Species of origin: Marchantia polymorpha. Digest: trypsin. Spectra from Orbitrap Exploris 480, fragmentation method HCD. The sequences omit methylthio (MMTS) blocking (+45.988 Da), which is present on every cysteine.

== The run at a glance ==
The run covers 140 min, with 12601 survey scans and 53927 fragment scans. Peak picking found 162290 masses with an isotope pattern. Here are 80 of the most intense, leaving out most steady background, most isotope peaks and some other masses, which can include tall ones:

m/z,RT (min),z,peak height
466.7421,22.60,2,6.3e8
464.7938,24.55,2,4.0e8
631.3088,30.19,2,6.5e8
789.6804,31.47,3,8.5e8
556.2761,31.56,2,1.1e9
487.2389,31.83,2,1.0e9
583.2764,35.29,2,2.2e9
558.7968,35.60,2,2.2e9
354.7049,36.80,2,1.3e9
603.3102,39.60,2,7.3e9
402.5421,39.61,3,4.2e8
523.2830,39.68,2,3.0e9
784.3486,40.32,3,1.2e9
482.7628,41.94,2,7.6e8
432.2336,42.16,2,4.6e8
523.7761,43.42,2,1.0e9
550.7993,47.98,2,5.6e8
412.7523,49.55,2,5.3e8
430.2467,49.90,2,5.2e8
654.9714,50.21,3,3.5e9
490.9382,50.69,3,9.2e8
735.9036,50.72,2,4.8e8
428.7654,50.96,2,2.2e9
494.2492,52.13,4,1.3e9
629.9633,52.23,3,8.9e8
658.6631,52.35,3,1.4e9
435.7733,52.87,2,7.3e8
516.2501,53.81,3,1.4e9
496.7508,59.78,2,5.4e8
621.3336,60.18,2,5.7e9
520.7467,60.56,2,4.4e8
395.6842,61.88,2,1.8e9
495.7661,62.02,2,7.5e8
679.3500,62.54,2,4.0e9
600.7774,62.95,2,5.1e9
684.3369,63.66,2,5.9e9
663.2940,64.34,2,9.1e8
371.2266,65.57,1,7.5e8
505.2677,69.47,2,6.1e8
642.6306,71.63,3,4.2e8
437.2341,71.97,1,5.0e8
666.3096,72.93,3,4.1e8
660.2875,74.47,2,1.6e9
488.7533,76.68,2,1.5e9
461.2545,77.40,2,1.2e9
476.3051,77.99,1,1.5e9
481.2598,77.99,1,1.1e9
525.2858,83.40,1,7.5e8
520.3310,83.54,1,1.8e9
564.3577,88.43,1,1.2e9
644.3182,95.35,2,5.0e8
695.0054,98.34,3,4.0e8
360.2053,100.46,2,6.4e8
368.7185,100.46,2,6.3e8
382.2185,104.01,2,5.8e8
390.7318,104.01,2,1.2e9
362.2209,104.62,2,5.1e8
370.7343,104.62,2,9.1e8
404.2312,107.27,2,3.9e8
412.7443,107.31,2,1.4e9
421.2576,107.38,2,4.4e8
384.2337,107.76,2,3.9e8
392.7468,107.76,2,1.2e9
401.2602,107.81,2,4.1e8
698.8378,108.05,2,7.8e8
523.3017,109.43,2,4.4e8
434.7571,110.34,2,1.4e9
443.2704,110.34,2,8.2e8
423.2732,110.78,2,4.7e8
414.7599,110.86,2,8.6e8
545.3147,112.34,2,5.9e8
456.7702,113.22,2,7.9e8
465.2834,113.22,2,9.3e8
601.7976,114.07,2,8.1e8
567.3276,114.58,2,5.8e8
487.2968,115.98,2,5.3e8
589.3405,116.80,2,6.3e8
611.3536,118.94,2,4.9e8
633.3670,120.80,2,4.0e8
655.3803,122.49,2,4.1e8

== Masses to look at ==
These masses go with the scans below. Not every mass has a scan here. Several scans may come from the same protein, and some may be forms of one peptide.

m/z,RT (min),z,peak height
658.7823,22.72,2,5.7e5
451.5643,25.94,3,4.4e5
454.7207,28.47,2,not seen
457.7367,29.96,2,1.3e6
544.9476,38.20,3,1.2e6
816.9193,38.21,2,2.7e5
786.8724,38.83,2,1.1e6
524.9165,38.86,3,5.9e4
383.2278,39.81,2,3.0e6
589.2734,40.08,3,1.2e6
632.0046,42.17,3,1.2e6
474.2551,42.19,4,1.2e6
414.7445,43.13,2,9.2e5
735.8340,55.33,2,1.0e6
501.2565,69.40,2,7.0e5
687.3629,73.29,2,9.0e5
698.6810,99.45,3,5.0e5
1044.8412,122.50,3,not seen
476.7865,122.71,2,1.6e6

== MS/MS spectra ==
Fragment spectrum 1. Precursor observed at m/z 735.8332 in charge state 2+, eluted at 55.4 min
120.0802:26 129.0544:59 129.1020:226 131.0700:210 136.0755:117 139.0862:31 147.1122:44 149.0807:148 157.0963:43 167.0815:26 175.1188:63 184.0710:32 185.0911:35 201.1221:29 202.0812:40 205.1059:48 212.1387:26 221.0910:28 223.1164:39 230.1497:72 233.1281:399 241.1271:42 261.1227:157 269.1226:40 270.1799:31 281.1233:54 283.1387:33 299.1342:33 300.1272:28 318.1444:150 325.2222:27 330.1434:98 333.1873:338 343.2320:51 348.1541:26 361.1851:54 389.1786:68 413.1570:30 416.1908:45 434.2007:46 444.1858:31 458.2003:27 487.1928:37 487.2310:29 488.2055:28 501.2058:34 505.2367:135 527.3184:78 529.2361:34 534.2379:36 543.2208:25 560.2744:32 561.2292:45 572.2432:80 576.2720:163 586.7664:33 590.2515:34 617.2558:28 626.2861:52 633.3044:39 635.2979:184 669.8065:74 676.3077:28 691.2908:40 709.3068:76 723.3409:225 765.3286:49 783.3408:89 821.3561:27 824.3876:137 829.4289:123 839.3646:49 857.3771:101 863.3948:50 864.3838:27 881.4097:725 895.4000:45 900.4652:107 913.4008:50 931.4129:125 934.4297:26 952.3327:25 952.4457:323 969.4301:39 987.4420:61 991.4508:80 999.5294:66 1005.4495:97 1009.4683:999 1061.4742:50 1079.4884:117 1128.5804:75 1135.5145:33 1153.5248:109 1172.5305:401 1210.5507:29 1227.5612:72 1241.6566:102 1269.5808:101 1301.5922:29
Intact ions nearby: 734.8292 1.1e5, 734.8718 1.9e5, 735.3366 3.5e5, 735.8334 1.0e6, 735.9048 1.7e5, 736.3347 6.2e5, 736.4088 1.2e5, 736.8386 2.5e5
Call: GGSPYGAGTFAGDGTR (prob. 0.99)
Annotation: y1 175.1188, y3 333.1873, y5 505.2367, y6 576.2720, y7 723.3409, y8 824.3876, y9 881.4097, y10 952.4457, y11 1009.4683, y12 1172.5305, y12²⁺ 586.7664, y13 1269.5808, y13²⁺ 635.2979, b3 202.0812, b4 299.1342, b7 590.2515, b10 895.4000, y5-NH3 488.2055, y9-H2O 863.3948, y9-NH3 864.3838, y10-H2O 934.4297, y11-H2O 991.4508, y13-H2O²⁺ 626.2861, y14-H2O²⁺ 669.8065, b3-H2O 184.0710, b4-H2O 281.1233, b5-H2O 444.1858, b6-H2O 501.2058, b7-H2O 572.2432, b12-H2O 1005.4495, int SP-CO 157.0963, int SP-H2O 167.0815, int SP 185.0911, int YG 221.0910, int PY-CO 233.1281, int PY 261.1227, int PYG 318.1444, int SPY-H2O 330.1434, int SPY 348.1541, int PYGA 389.1786, immonium F 120.0802, immonium Y 136.0755

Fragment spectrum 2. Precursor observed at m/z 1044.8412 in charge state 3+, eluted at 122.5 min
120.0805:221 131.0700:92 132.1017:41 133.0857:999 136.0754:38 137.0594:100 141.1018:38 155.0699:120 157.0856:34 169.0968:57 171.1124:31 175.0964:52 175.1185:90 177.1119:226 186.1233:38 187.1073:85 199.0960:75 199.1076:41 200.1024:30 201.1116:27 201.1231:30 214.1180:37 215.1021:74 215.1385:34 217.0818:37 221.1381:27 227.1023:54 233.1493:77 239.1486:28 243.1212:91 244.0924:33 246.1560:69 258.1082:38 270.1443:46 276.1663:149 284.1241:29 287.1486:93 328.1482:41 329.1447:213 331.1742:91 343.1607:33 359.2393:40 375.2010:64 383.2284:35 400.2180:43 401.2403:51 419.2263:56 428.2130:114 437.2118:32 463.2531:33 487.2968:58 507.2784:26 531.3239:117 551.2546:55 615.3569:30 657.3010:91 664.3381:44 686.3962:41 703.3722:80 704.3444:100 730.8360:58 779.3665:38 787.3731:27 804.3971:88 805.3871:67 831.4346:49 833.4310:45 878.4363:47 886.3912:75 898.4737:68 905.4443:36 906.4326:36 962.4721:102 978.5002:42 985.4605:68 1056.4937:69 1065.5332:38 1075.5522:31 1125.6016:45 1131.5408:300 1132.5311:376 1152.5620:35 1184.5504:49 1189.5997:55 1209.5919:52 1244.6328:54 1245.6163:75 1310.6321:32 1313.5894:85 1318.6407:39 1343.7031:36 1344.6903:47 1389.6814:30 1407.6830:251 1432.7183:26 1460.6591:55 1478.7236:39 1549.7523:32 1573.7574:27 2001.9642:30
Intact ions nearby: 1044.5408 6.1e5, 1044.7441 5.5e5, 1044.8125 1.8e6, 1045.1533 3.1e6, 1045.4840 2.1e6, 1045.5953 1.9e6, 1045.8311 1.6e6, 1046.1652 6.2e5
Call: LRVDDDGDVAQEFLSEVIPETPGPYNTR (prob. 0.99)
Annotation: y1 175.1185, y2 276.1663, y7 804.3971, y8 905.4443, y10 1131.5408, y11 1244.6328, y12 1343.7031, b8 886.3912, b9 985.4605, b10 1056.4937, b11 1184.5504, b12 1313.5894, b12²⁺ 657.3010, b13 1460.6591, b13²⁺ 730.8360, b14 1573.7574, b14²⁺ 787.3731, b18 2001.9642, y19-H2O²⁺ 1065.5332, int PET 328.1482, int AQE 329.1447, int GDVA 343.1607, int VAQE 428.2130, immonium F 120.0805, immonium Y 136.0754

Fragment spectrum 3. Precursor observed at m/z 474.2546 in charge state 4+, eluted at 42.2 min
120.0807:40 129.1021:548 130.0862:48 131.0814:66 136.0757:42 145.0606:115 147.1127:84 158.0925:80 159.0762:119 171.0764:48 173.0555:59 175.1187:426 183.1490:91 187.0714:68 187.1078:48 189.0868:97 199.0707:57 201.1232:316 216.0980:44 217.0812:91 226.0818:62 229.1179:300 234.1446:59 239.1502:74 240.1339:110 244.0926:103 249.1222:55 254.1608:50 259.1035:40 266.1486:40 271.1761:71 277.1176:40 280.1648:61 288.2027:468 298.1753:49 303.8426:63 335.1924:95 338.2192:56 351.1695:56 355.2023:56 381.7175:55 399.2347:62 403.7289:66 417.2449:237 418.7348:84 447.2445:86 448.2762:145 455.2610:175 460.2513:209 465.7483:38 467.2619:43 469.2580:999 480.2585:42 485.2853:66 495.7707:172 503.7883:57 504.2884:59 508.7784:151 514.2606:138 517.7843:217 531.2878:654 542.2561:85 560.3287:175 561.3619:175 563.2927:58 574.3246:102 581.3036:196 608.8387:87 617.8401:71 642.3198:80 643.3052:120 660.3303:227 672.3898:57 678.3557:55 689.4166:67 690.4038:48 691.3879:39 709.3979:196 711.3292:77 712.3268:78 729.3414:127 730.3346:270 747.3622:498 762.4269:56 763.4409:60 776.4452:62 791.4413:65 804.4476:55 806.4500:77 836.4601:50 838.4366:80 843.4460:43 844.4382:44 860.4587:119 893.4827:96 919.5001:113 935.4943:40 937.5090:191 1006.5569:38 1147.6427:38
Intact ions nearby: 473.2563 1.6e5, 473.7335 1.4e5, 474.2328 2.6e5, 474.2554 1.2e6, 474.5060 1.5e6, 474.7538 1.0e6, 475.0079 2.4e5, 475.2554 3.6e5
Call: VEKPRPETPISENEIR (prob. 0.99)
Annotation: y1 175.1187, y2 288.2027, y3 417.2449, y4 531.2878, y4²⁺ 266.1486, y5 660.3303, y6 747.3622, b2 229.1179, b7 836.4601, b7²⁺ 418.7348, b8 937.5090, b8²⁺ 469.2580, b9²⁺ 517.7843, b10 1147.6427, b10²⁺ 574.3246, b11²⁺ 617.8401, y1-NH3 158.0925, y2-NH3 271.1761, y3-H2O 399.2347, y4-NH3 514.2606, y5-H2O 642.3198, y5-NH3 643.3052, y6-NH3 730.3346, b8-H2O 919.5001, b8-H2O²⁺ 460.2513, b9-H2O²⁺ 508.7784, b11-H2O²⁺ 608.8387, a2 201.1232, int SE-CO 189.0868, int SE-H2O 199.0707, int EN-CO 216.0980, int SE 217.0812, int EN-H2O 226.0818, int EN 244.0926, int PR 254.1608, int PIS-H2O 280.1648, int PIS 298.1753, int PRPE 480.2585, int PRPET 581.3036, int PRPETP 678.3557
Probable second peptide in the scan: SGNELTSLK, charge 2, m/z 474.75; its peaks: b2 145.0606, y1 147.1127, b3 259.1035, y4 448.2762, y5 561.3619, y6 690.4038, y7 804.4476

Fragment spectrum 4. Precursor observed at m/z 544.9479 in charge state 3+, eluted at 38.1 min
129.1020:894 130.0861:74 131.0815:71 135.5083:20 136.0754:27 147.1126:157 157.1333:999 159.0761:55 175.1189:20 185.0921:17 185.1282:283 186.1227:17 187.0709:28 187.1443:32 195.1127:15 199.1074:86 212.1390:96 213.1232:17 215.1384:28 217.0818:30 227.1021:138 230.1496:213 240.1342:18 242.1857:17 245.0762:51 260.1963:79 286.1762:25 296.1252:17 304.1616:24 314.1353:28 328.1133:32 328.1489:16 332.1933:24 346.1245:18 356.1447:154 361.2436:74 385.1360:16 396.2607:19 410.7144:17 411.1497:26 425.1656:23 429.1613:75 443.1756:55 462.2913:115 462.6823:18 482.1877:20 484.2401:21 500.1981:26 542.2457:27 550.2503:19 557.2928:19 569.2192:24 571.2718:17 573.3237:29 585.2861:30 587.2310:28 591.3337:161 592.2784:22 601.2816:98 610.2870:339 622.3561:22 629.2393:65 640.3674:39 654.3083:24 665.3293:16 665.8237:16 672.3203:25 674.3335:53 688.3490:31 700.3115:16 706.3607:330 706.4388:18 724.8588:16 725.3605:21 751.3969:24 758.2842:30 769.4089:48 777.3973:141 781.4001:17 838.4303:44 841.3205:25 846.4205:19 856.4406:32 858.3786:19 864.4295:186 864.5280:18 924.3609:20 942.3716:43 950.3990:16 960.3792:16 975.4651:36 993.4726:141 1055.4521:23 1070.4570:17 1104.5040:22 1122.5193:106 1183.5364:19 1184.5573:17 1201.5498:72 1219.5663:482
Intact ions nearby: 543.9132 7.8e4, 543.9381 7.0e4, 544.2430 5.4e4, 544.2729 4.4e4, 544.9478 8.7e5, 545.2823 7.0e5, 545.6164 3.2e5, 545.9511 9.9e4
Call: ALTKPEESADETTIK (prob. 0.99)
Annotation: y1 147.1126, y2 260.1963, y3 361.2436, y4 462.2913, y5 591.3337, y6 706.3607, y7 777.3973, y8 864.4295, y9 993.4726, y10 1122.5193, y11 1219.5663, y11²⁺ 610.2870, y12²⁺ 674.3335, y13²⁺ 724.8588, y14²⁺ 781.4001, b2 185.1282, b3 286.1762, b6 640.3674, b7 769.4089, b8 856.4406, y1-H2O 129.1020, y1-NH3 130.0861, y2-H2O 242.1857, y5-H2O 573.3237, y6-H2O 688.3490, y8-H2O 846.4205, y9-H2O 975.4651, y10-H2O 1104.5040, y11-H2O 1201.5498, y11-H2O²⁺ 601.2816, y12-H2O²⁺ 665.3293, y12-NH3²⁺ 665.8237, b4-H2O 396.2607, b6-H2O 622.3561, b7-H2O 751.3969, b8-H2O 838.4303, a2 157.1333, int SA-CO 131.0815, int SA 159.0761, int AD 187.0709, int LT-CO 187.1443, int PE-CO 199.1074, int TK-H2O 212.1390, int LT 215.1384, int ES 217.0818, int PE 227.1021, int TK 230.1496, int DE 245.0762, int EES-H2O 328.1133, int EES 346.1245, int PEE 356.1447, int PEES 443.1756, int KPEE 484.2401, int PEESAD 629.2393, y13²⁺ 13C 725.3605

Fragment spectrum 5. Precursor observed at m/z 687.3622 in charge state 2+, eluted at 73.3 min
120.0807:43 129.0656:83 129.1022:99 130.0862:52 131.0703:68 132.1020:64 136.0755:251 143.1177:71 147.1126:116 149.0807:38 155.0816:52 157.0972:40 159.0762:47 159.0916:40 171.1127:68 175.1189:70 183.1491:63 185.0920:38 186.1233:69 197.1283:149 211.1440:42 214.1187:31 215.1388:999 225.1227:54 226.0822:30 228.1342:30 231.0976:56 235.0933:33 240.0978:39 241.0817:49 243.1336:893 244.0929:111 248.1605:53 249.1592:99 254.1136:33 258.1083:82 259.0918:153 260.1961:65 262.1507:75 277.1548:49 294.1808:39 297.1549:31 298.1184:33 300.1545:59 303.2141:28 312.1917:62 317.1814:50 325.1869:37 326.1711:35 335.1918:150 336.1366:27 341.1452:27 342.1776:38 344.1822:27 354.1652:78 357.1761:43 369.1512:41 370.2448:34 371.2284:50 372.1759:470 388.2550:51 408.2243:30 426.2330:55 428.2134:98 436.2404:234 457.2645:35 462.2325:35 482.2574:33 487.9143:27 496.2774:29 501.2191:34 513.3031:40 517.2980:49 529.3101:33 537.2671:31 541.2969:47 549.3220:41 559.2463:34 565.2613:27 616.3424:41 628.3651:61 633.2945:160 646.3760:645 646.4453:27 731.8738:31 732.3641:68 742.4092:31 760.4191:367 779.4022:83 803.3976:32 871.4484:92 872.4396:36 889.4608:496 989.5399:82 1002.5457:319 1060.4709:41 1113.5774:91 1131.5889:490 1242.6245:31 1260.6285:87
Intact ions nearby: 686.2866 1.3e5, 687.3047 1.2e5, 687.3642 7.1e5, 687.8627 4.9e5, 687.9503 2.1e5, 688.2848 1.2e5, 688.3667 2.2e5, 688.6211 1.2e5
Call: LEEIENPLTSTK (prob. 0.99)
Annotation: y1 147.1126, y2 248.1605, y3 335.1918, y4 436.2404, y5 549.3220, y6 646.3760, y7 760.4191, y8 889.4608, y9 1002.5457, y10 1131.5889, y11 1260.6285, b2 243.1336, b3 372.1759, y1-H2O 129.1022, y1-NH3 130.0862, y3-H2O 317.1814, y6-H2O 628.3651, y7-H2O 742.4092, y8-H2O 871.4484, y8-NH3 872.4396, y10-H2O 1113.5774, y11-H2O 1242.6245, b2-H2O 225.1227, b3-H2O 354.1652, a2 215.1388, a3 344.1822, int PL-CO 183.1491, int PL 211.1440, int EN-H2O 226.0822, int EE-CO 231.0976, int EE-H2O 241.0817, int EN 244.0929, int EE 259.0918, int PLT-H2O 294.1808, int PLT 312.1917, int NPL 325.1869, int ENP 341.1452, int IEN 357.1761, int NPLT 426.2330, int EEIE 501.2191

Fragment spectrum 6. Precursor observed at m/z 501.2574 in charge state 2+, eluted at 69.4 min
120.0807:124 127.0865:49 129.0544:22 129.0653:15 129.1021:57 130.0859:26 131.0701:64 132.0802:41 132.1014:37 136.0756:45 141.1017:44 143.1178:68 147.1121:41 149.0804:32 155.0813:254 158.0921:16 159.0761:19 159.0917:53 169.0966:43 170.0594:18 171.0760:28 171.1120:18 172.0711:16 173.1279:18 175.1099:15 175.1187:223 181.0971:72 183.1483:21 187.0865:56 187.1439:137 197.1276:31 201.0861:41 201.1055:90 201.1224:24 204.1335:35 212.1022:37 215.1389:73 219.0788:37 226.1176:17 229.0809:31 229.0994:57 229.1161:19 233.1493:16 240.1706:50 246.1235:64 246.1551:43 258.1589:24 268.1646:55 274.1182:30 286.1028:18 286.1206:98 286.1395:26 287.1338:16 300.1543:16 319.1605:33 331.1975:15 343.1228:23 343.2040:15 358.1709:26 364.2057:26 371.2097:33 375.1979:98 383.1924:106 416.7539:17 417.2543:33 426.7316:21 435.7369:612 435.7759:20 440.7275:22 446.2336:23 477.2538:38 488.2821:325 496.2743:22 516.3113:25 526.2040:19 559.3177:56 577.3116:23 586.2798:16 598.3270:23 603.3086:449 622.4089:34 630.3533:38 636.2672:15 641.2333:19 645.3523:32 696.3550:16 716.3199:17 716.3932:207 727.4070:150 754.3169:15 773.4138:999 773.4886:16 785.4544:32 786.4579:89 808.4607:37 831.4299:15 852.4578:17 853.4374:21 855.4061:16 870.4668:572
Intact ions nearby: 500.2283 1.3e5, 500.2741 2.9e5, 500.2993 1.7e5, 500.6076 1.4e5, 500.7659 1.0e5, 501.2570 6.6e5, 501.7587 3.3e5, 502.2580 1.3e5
Call: MPGIDLAER (prob. 0.99)
Annotation: y1 175.1187, y3 375.1979, y4 488.2821, y5 603.3086, y6 716.3932, y7 773.4138, y8 870.4668, y8²⁺ 435.7369, b2 229.0994, b3 286.1206, y1-NH3 158.0921, y2-NH3 287.1338, y3-NH3 358.1709, y5-NH3 586.2798, y8-H2O 852.4578, y8-NH3 853.4374, y8-H2O²⁺ 426.7316, a2 201.1055, int PG-CO 127.0865, int GI-CO 143.1178, int PG 155.0813, int GI 171.1120, int AE 201.0861, int ID-CO 201.1224, int ID 229.1161, int PGI 268.1646, int GID 286.1395, int DLA 300.1543, int PGID 383.1924, int PGIDL 496.2743

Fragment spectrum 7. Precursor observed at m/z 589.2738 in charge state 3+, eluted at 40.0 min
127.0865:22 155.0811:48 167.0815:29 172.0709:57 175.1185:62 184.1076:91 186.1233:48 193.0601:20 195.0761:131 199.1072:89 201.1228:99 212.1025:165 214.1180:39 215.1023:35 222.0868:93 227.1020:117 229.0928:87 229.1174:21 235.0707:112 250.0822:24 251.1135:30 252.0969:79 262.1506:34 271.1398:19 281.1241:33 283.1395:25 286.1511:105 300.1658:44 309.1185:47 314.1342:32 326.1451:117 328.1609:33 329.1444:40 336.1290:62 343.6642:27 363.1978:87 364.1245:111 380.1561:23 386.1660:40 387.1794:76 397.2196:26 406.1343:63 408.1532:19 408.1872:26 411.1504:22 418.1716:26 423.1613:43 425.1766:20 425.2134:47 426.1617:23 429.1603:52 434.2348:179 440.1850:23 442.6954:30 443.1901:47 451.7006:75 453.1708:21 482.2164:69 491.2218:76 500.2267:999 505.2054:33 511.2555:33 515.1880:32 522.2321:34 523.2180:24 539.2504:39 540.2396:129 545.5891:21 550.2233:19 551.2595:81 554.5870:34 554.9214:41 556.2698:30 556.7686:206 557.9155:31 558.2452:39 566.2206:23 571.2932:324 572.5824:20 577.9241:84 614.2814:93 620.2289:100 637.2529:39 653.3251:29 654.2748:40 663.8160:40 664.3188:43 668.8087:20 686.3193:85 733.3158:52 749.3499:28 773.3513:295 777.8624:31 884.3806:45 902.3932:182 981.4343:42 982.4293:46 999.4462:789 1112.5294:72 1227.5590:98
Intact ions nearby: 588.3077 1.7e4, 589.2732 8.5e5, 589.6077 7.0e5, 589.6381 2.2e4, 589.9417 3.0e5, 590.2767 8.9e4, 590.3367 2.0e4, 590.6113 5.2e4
Call: NPGGNVDLPESDHATSR (prob. 0.99)
Annotation: y1 175.1185, y2 262.1506, y3 363.1978, y4 434.2348, y5 571.2932, y5²⁺ 286.1511, y6 686.3193, y6²⁺ 343.6642, y7 773.3513, y7²⁺ 387.1794, y8 902.3932, y8²⁺ 451.7006, y9 999.4462, y9²⁺ 500.2267, y10 1112.5294, y10²⁺ 556.7686, y11 1227.5590, y11²⁺ 614.2814, y12²⁺ 663.8160, y14²⁺ 749.3499, y15²⁺ 777.8624, y16³⁺ 551.2595, b2 212.1025, b4 326.1451, b5 440.1850, b6 539.2504, y8-H2O 884.3806, y8-H2O²⁺ 442.6954, y8-NH3²⁺ 443.1901, y9-H2O 981.4343, y9-H2O²⁺ 491.2218, b2-NH3 195.0761, b3-H2O 251.1135, b3-NH3 252.0969, b4-NH3 309.1185, b5-NH3 423.1613, b6-NH3 522.2321, b7-NH3 637.2529, a2 184.1076, int PG-CO 127.0865, int PG 155.0811, int GN 172.0709, int NV-CO 186.1233, int PE-CO 199.1072, int DL-CO 201.1228, int NV 214.1180, int VD 215.1023, int PE 227.1020, int GGN 229.0928, int DL 229.1174, int GNV 271.1398, int PES 314.1342, int GGNV 328.1609, int NVD 329.1444, int GNVD 386.1660, int DHAT 425.1766, int PGGNV 425.2134, int PESD 429.1603, int PGGNVD 540.2396, int PESDH 566.2206, y12²⁺ 13C 664.3188, y9-H2O 13C 982.4293

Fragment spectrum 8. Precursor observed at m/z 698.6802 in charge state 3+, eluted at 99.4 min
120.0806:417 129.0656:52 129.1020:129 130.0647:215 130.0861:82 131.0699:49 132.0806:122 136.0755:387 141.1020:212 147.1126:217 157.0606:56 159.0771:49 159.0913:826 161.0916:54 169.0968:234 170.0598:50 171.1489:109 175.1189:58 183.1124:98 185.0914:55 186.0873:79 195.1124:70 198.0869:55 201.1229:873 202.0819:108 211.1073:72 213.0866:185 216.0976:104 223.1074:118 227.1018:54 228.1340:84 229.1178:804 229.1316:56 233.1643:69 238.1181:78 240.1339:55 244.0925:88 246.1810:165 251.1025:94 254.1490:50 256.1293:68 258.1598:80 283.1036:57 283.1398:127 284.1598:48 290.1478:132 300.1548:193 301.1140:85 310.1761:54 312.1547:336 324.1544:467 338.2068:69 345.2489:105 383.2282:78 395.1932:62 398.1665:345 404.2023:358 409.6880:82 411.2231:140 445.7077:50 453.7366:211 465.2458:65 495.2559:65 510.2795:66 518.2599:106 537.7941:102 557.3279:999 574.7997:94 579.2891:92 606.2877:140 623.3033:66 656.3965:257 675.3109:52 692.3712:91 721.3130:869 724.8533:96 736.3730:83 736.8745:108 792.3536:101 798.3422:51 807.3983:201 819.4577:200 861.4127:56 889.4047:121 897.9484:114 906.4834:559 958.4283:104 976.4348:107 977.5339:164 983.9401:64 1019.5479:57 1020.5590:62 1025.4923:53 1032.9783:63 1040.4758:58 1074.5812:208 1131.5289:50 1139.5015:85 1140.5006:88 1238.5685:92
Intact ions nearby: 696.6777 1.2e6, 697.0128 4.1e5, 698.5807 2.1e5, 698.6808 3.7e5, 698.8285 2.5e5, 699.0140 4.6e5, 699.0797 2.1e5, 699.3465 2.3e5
Call: DLAPPEPGQDPASYVPDVVK (prob. 0.99)
Annotation: y1 147.1126, y2 246.1810, y3 345.2489, y5 557.3279, y6 656.3965, y7 819.4577, y8 906.4834, y9 977.5339, y10 1074.5812, y10²⁺ 537.7941, y14²⁺ 736.3730, y17²⁺ 897.9484, b2 229.1178, b3 300.1548, b6 623.3033, y1-H2O 129.1020, y1-NH3 130.0861, b2-H2O 211.1073, a2 201.1229, int PAS-H2O 238.1181, int PAS 256.1293, int PGQ 283.1398, int GQD 301.1140, int VPD 312.1547, int PPE 324.1544, int APPE 395.1932, int PGQD 398.1665, int VPDV 411.2231, int PASYV 518.2599, int PPEPGQ 606.2877, immonium Y 136.0755, y14²⁺ 13C 736.8745

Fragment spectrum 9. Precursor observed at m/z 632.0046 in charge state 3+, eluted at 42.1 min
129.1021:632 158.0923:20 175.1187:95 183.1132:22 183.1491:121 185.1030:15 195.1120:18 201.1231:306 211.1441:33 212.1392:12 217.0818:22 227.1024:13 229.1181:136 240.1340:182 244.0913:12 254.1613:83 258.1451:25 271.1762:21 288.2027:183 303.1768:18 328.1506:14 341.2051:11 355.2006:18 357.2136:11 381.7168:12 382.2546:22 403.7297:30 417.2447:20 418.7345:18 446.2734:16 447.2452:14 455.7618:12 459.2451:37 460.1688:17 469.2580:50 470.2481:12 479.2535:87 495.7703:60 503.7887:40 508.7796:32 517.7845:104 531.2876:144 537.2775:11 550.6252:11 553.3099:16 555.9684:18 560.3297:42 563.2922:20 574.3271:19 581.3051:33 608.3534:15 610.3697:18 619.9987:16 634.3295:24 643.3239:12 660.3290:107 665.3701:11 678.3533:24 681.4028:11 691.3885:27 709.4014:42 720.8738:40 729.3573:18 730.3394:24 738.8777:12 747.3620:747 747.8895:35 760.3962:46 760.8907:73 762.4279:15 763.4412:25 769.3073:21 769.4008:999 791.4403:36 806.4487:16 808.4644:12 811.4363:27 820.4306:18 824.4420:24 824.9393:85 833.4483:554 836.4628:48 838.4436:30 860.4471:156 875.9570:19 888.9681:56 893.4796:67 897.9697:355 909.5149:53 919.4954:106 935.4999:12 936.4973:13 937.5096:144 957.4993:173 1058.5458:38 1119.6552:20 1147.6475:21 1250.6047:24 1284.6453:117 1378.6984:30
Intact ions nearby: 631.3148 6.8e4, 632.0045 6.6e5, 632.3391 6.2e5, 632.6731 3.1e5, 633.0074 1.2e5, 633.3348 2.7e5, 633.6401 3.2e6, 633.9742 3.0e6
Same neutral mass as scan 3, at another charge and at about the same time. The peaks in common include that scan's b10, b10²⁺, y1, y2, y3, y4, y5 and y6.
Call: VEKPRPETPISENEIR (prob. 0.99)
Annotation: y1 175.1187, y2 288.2027, y3 417.2447, y4 531.2876, y5 660.3290, y6 747.3620, y7 860.4471, y8 957.4993, y8²⁺ 479.2535, y9 1058.5458, y11 1284.6453, y12²⁺ 720.8738, y13²⁺ 769.4008, y14²⁺ 833.4483, y14³⁺ 555.9684, y15²⁺ 897.9697, b2 229.1181, b3 357.2136, b5 610.3697, b7 836.4628, b7²⁺ 418.7345, b8 937.5096, b8²⁺ 469.2580, b9²⁺ 517.7845, b10 1147.6475, b10²⁺ 574.3271, y1-NH3 158.0923, y2-NH3 271.1762, y6-H2O 729.3573, y6-NH3 730.3394, y8-H2O²⁺ 470.2481, y13-H2O²⁺ 760.3962, y13-NH3²⁺ 760.8907, y14-H2O²⁺ 824.4420, y14-NH3²⁺ 824.9393, y15-H2O²⁺ 888.9681, b8-H2O 919.4954, b9-H2O²⁺ 508.7796, a2 201.1231, a7 808.4644, a8 909.5149, a10 1119.6552, int PI-CO 183.1491, int PI 211.1441, int SE 217.0818, int PE 227.1024, int EK-H2O 240.1340, int EN 244.0913, int PR 254.1613, int EK 258.1451, int PET 328.1506, int KPR 382.2546, int SENE 460.1688, int PRPET 581.3051, int PRPETP 678.3533

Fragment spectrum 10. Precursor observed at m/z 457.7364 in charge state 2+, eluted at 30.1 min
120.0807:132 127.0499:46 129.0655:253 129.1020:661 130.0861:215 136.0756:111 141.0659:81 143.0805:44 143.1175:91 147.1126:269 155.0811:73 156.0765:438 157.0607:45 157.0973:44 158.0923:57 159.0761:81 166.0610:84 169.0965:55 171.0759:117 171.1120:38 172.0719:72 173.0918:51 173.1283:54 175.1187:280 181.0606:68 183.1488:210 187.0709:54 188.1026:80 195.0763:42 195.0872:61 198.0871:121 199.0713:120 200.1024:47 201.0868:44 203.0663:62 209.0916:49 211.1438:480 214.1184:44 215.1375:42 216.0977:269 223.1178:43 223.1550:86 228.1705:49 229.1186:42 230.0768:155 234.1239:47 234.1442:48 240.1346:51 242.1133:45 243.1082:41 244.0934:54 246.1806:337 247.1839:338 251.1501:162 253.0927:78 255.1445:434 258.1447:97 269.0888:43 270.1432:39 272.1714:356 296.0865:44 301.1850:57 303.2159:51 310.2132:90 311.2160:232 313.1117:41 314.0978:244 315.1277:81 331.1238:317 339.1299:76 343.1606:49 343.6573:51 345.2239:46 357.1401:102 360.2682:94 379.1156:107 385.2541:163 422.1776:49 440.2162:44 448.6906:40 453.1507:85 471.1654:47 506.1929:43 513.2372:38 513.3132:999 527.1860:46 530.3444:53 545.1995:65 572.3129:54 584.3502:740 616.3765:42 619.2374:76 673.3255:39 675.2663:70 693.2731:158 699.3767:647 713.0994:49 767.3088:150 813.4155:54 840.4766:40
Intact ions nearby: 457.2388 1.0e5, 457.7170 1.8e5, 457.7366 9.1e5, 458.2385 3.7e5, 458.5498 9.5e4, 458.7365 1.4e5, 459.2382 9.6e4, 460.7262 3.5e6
Call: TNDAGAIPR (prob. 0.99)
Annotation: y1 175.1187, y2 272.1714, y3 385.2541, y5 513.3132, y6 584.3502, y7 699.3767, y8 813.4155, b2 216.0977, b3 331.1238, y1-NH3 158.0923, y2-NH3 255.1445, b2-H2O 198.0871, b2-NH3 199.0713, b3-H2O 313.1117, b3-NH3 314.0978, a2 188.1026, int AGA 200.1024, int DAG 244.0934, int DAGA 315.1277

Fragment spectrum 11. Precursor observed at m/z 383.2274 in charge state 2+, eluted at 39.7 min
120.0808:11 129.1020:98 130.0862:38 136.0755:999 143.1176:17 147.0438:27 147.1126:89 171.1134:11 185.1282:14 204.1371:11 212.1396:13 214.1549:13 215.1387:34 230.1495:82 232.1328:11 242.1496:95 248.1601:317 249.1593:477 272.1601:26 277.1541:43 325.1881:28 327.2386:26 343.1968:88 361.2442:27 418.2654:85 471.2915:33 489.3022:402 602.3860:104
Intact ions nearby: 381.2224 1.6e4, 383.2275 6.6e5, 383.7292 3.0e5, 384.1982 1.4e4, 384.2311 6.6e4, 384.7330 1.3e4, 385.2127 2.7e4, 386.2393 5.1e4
Call: YIAGITK (prob. 0.99)
Annotation: y1 147.1126, y2 248.1601, y3 361.2442, y4 418.2654, y5 489.3022, y6 602.3860, b2 277.1541, y1-H2O 129.1020, y1-NH3 130.0862, y2-H2O 230.1495, y5-H2O 471.2915, a2 249.1593, int GI-CO 143.1176, int GI 171.1134, int IA 185.1282, int IT 215.1387, int IAG 242.1496, int GIT 272.1601, int AGIT 343.1968, immonium Y 136.0755

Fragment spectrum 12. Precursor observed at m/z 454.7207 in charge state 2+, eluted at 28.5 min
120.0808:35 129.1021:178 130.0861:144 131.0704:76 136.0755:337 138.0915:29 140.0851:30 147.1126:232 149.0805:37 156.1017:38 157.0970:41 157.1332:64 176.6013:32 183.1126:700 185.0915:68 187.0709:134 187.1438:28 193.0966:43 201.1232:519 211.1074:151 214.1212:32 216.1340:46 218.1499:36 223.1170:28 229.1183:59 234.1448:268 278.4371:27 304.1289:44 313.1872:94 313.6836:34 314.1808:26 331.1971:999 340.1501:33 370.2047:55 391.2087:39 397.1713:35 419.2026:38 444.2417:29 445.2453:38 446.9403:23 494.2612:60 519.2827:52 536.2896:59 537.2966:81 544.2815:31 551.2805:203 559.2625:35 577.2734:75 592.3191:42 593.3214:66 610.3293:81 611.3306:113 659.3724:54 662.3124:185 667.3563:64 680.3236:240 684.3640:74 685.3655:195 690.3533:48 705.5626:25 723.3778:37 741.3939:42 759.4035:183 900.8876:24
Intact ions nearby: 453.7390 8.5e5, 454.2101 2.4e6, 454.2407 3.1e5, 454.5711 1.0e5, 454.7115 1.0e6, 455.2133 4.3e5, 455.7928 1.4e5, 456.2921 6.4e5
Call: EVEGYPSK (prob. 0.99)
Annotation: y1 147.1126, y2 234.1448, y3 331.1971, y4 494.2612, y5 551.2805, y6 680.3236, b2 229.1183, y1-H2O 129.1021, y1-NH3 130.0861, y2-H2O 216.1340, y3-H2O 313.1872, y6-H2O 662.3124, b2-H2O 211.1074, b3-H2O 340.1501, b4-H2O 397.1713, a2 201.1232, int PS-CO 157.0970, int PS 185.0915, int EG 187.0709, immonium Y 136.0755

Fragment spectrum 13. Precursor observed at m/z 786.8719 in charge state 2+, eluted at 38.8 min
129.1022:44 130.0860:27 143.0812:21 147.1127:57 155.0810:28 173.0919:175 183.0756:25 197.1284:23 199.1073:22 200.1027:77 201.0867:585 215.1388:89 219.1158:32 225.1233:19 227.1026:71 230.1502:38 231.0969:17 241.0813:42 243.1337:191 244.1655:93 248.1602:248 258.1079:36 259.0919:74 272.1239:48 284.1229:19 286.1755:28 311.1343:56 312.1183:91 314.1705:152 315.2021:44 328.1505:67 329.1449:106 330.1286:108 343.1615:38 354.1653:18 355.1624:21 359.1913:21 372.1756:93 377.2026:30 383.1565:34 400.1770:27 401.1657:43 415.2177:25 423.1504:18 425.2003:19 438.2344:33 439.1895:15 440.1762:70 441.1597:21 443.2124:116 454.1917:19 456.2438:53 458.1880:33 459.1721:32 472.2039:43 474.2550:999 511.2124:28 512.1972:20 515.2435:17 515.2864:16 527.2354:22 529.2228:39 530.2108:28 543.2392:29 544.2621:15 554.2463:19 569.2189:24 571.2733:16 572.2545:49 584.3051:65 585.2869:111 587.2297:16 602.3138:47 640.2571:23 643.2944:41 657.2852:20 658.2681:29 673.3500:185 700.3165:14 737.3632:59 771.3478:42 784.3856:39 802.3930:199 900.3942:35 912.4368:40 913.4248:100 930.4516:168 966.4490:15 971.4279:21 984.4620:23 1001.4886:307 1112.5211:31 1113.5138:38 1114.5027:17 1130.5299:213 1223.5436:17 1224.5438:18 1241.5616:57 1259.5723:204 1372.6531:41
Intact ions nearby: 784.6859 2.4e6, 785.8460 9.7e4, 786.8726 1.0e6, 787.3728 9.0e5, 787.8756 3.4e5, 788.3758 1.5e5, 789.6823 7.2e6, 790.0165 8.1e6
Call: AEIEEAQEAQPETK (prob. 0.99)
Annotation: y1 147.1127, y2 248.1602, y3 377.2026, y4 474.2550, y5 602.3138, y6 673.3500, y7 802.3930, y8 930.4516, y9 1001.4886, y10 1130.5299, y11 1259.5723, y12 1372.6531, b2 201.0867, b3 314.1705, b4 443.2124, b5 572.2545, b6 643.2944, b7 771.3478, b8 900.3942, b9 971.4279, y1-H2O 129.1022, y1-NH3 130.0860, y2-H2O 230.1502, y3-H2O 359.1913, y4-H2O 456.2438, y5-H2O 584.3051, y5-NH3 585.2869, y7-H2O 784.3856, y8-H2O 912.4368, y8-NH3 913.4248, y9-NH3 984.4620, y10-H2O 1112.5211, y10-NH3 1113.5138, y11-H2O 1241.5616, b2-H2O 183.0756, b4-H2O 425.2003, b5-H2O 554.2463, a2 173.0919, a3 286.1755, a4 415.2177, a5 544.2621, int PE-CO 199.1073, int AQ 200.1027, int EI-CO 215.1388, int EI-H2O 225.1233, int PE 227.1026, int ET 231.0969, int EE-H2O 241.0813, int EI 243.1337, int QE 258.1079, int EE 259.0919, int EAQ-H2O 311.1343, int EEA-H2O 312.1183, int PET 328.1505, int EAQ 329.1449, int EEA 330.1286, int EIE-H2O 354.1653, int QPE 355.1624, int EIE 372.1756, int EEAQ 458.1880

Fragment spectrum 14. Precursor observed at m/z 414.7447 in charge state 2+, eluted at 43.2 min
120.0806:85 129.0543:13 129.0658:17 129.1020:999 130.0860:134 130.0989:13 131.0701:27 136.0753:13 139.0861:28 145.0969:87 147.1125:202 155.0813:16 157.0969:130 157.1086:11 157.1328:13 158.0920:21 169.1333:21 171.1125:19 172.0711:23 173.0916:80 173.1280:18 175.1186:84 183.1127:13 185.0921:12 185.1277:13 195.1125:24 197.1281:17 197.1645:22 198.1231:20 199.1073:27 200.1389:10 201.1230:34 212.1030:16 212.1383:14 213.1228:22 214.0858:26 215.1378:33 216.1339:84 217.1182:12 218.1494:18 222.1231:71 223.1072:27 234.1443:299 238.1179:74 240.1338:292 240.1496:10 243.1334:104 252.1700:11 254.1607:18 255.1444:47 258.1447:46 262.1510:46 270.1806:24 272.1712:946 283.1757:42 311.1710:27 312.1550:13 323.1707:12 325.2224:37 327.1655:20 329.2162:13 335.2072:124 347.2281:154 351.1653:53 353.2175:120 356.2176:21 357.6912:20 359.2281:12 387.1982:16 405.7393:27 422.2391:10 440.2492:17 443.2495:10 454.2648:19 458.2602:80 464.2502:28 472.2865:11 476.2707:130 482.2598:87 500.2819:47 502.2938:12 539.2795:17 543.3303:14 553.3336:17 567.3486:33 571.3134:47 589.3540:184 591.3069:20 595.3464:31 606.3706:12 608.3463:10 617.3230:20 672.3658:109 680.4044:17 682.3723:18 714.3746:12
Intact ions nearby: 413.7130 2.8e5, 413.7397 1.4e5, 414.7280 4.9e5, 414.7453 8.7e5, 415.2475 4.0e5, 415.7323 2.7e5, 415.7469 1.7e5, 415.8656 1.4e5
Call: (-17.03)-QKLELSK (prob. 0.98)
Annotation: y1 147.1125, y2 234.1443, y3 347.2281, y4 476.2707, y5 589.3540, y6²⁺ 359.2281, b2 240.1338, b3 353.2175, b4 482.2598, b5 595.3464, b6 682.3723, y1-H2O 129.1020, y1-NH3 130.0860, y2-H2O 216.1339, y2-NH3 217.1182, y3-H2O 329.2162, y4-H2O 458.2602, b2-H2O 222.1231, b2-NH3 223.1072, b3-H2O 335.2072, b4-H2O 464.2502, a2 212.1383, a3 325.2224, a4 454.2648, a5 567.3486, precursor-H2O²⁺ 405.7393, int LEL 356.2176, int LELS 443.2495
Probable second peptide in the scan: GVTALDPR, charge 2, m/z 414.73; its peaks: b2 157.0969, y1 175.1186, b3 258.1447, y2 272.1712, y3 387.1982, y4 500.2819, y6 672.3658

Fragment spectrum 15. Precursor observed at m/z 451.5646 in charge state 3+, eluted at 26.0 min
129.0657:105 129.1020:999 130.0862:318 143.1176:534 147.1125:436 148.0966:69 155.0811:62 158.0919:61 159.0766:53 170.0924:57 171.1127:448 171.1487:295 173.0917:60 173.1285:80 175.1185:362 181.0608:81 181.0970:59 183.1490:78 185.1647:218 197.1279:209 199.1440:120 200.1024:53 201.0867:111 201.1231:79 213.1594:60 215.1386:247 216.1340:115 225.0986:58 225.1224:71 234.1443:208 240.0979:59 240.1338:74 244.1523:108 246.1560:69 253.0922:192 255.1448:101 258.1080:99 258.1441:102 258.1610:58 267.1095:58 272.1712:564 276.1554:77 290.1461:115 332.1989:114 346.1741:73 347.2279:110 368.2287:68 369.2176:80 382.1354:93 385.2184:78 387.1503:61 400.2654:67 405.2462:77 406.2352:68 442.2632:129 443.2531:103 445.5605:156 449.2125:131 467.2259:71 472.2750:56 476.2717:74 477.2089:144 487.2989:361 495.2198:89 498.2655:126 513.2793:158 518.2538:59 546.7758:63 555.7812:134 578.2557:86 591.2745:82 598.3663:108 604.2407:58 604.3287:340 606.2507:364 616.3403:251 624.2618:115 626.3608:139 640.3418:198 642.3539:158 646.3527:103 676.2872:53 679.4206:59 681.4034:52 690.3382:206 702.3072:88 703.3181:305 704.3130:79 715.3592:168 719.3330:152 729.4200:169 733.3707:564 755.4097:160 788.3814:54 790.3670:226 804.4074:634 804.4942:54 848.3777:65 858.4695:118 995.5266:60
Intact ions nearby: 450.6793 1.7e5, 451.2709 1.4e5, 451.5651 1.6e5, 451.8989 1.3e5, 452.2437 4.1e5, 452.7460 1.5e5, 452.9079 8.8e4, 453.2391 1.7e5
Call: ELDHEIESKPR (prob. 0.99)
Annotation: y1 175.1185, y2 272.1712, y3 400.2654, y4 487.2989, y4²⁺ 244.1523, y5 616.3403, y6 729.4200, y7 858.4695, y8 995.5266, y8²⁺ 498.2655, y9²⁺ 555.7812, b4 495.2198, b5 624.2618, b8²⁺ 477.2089, y1-NH3 158.0919, y2-NH3 255.1448, y9-H2O²⁺ 546.7758, b2-H2O 225.1224, b5-H2O 606.2507, b6-H2O 719.3330, b7-H2O 848.3777, a2 215.1386, a4 467.2259, precursor-H2O³⁺ 445.5605, int DHE 382.1354

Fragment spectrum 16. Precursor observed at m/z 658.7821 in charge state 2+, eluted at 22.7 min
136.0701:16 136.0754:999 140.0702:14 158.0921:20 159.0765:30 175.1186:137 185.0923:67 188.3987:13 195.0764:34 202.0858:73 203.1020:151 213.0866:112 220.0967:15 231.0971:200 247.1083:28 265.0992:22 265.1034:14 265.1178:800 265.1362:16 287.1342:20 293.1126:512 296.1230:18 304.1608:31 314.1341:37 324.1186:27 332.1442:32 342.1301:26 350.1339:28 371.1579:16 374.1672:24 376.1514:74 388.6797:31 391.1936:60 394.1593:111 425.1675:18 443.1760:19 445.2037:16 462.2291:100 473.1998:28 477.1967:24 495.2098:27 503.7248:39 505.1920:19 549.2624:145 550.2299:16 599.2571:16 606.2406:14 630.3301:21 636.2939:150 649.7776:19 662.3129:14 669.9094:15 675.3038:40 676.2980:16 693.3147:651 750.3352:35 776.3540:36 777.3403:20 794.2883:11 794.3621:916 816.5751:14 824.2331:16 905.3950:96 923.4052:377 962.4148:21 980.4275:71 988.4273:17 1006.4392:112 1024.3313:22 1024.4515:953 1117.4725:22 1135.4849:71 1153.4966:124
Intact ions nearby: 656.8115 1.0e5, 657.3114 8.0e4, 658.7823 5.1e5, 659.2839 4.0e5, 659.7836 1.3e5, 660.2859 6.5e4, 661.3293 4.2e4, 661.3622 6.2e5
Call: YETETGSSASER (prob. 0.99)
Annotation: y1 175.1186, y2 304.1608, y3 391.1936, y4 462.2291, y5 549.2624, y6 636.2939, y7 693.3147, y8 794.3621, y9 923.4052, y10 1024.4515, y11 1153.4966, b2 293.1126, b3 394.1593, y1-NH3 158.0921, y2-NH3 287.1342, y3-NH3 374.1672, y4-NH3 445.2037, y7-H2O 675.3038, y8-H2O 776.3540, y8-NH3 777.3403, y8-H2O²⁺ 388.6797, y9-H2O 905.3950, y10-H2O 1006.4392, y10-H2O²⁺ 503.7248, y11-H2O 1135.4849, b3-H2O 376.1514, b4-H2O 505.1920, b5-H2O 606.2406, a2 265.1178, precursor-H2O²⁺ 649.7776, int TG 159.0765, int ET-CO 203.1020, int ET-H2O 213.0866, int ET 231.0971, int TET-H2O 314.1341, int TET 332.1442, immonium Y 136.0754

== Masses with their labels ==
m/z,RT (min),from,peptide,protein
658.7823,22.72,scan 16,YETETGSSASER,DUF220 domain-containing protein (A0A176VQW5)
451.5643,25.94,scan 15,ELDHEIESKPR,1-phosphatidylinositol-3-phosphate 5-kinase (A0A176VZV8)
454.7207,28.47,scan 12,EVEGYPSK,DUF220 domain-containing protein (A0A176VQW5)
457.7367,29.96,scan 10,TNDAGAIPR,1-phosphatidylinositol-3-phosphate 5-kinase (A0A176VZV8)
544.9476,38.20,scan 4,ALTKPEESADETTIK,1-phosphatidylinositol-3-phosphate 5-kinase (A0A176VZV8)
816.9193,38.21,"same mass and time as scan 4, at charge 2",ALTKPEESADETTIK,1-phosphatidylinositol-3-phosphate 5-kinase (A0A176VZV8)
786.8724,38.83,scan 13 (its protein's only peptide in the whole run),AEIEEAQEAQPETK,Anamorsin homolog (A0AAF6BI97) (rests on one peptide)
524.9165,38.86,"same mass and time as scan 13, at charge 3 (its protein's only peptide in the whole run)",AEIEEAQEAQPETK,Anamorsin homolog (A0AAF6BI97) (rests on one peptide)
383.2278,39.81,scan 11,YIAGITK,NAD(P)H dehydrogenase (quinone) (A0A176WHV2)
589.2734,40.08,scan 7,NPGGNVDLPESDHATSR,1-phosphatidylinositol-3-phosphate 5-kinase (A0A176VZV8)
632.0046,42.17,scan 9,VEKPRPETPISENEIR,DNA/RNA-binding protein Alba-like domain-containing protein (A0A176W895)
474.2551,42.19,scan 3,VEKPRPETPISENEIR,DNA/RNA-binding protein Alba-like domain-containing protein (A0A176W895)
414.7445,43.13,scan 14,(-17.03)-QKLELSK,1-phosphatidylinositol-3-phosphate 5-kinase (A0A176VZV8)
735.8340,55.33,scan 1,GGSPYGAGTFAGDGTR,NAD(P)H dehydrogenase (quinone) (A0A176WHV2)
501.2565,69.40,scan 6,MPGIDLAER,1-phosphatidylinositol-3-phosphate 5-kinase (A0A176VZV8)
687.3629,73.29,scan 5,LEEIENPLTSTK,1-phosphatidylinositol-3-phosphate 5-kinase (A0A176VZV8)
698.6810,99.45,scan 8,DLAPPEPGQDPASYVPDVVK,Eukaryotic translation initiation factor 3 subunit L (A0A176WAH9)
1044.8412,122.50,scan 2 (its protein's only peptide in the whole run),LRVDDDGDVAQEFLSEVIPETPGPYNTR,Uncharacterized protein (A0AAF6B523) (rests on one peptide)
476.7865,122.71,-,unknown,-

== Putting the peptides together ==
- Scans 1 and 11: 2 peptides of NAD(P)H dehydrogenase (quinone) (AXG93_4085s1300, A0A176WHV2). These scans cover residues 160-175 and 191-197 of its 204 residues.
- Scans 4, 5, 6, 7, 10, 14 and 15: 7 peptides of 1-phosphatidylinositol-3-phosphate 5-kinase (AXG93_4324s1170, A0A176VZV8). These scans cover residues 207-217, 816-832, 1237-1245, 1355-1363, 1394-1400, 1474-1488 and 1612-1623 of its 1945 residues.
- Scans 12 and 16: 2 peptides of DUF220 domain-containing protein (AXG93_2035s1670, A0A176VQW5). These scans cover residues 151-162 and 237-244 of its 259 residues.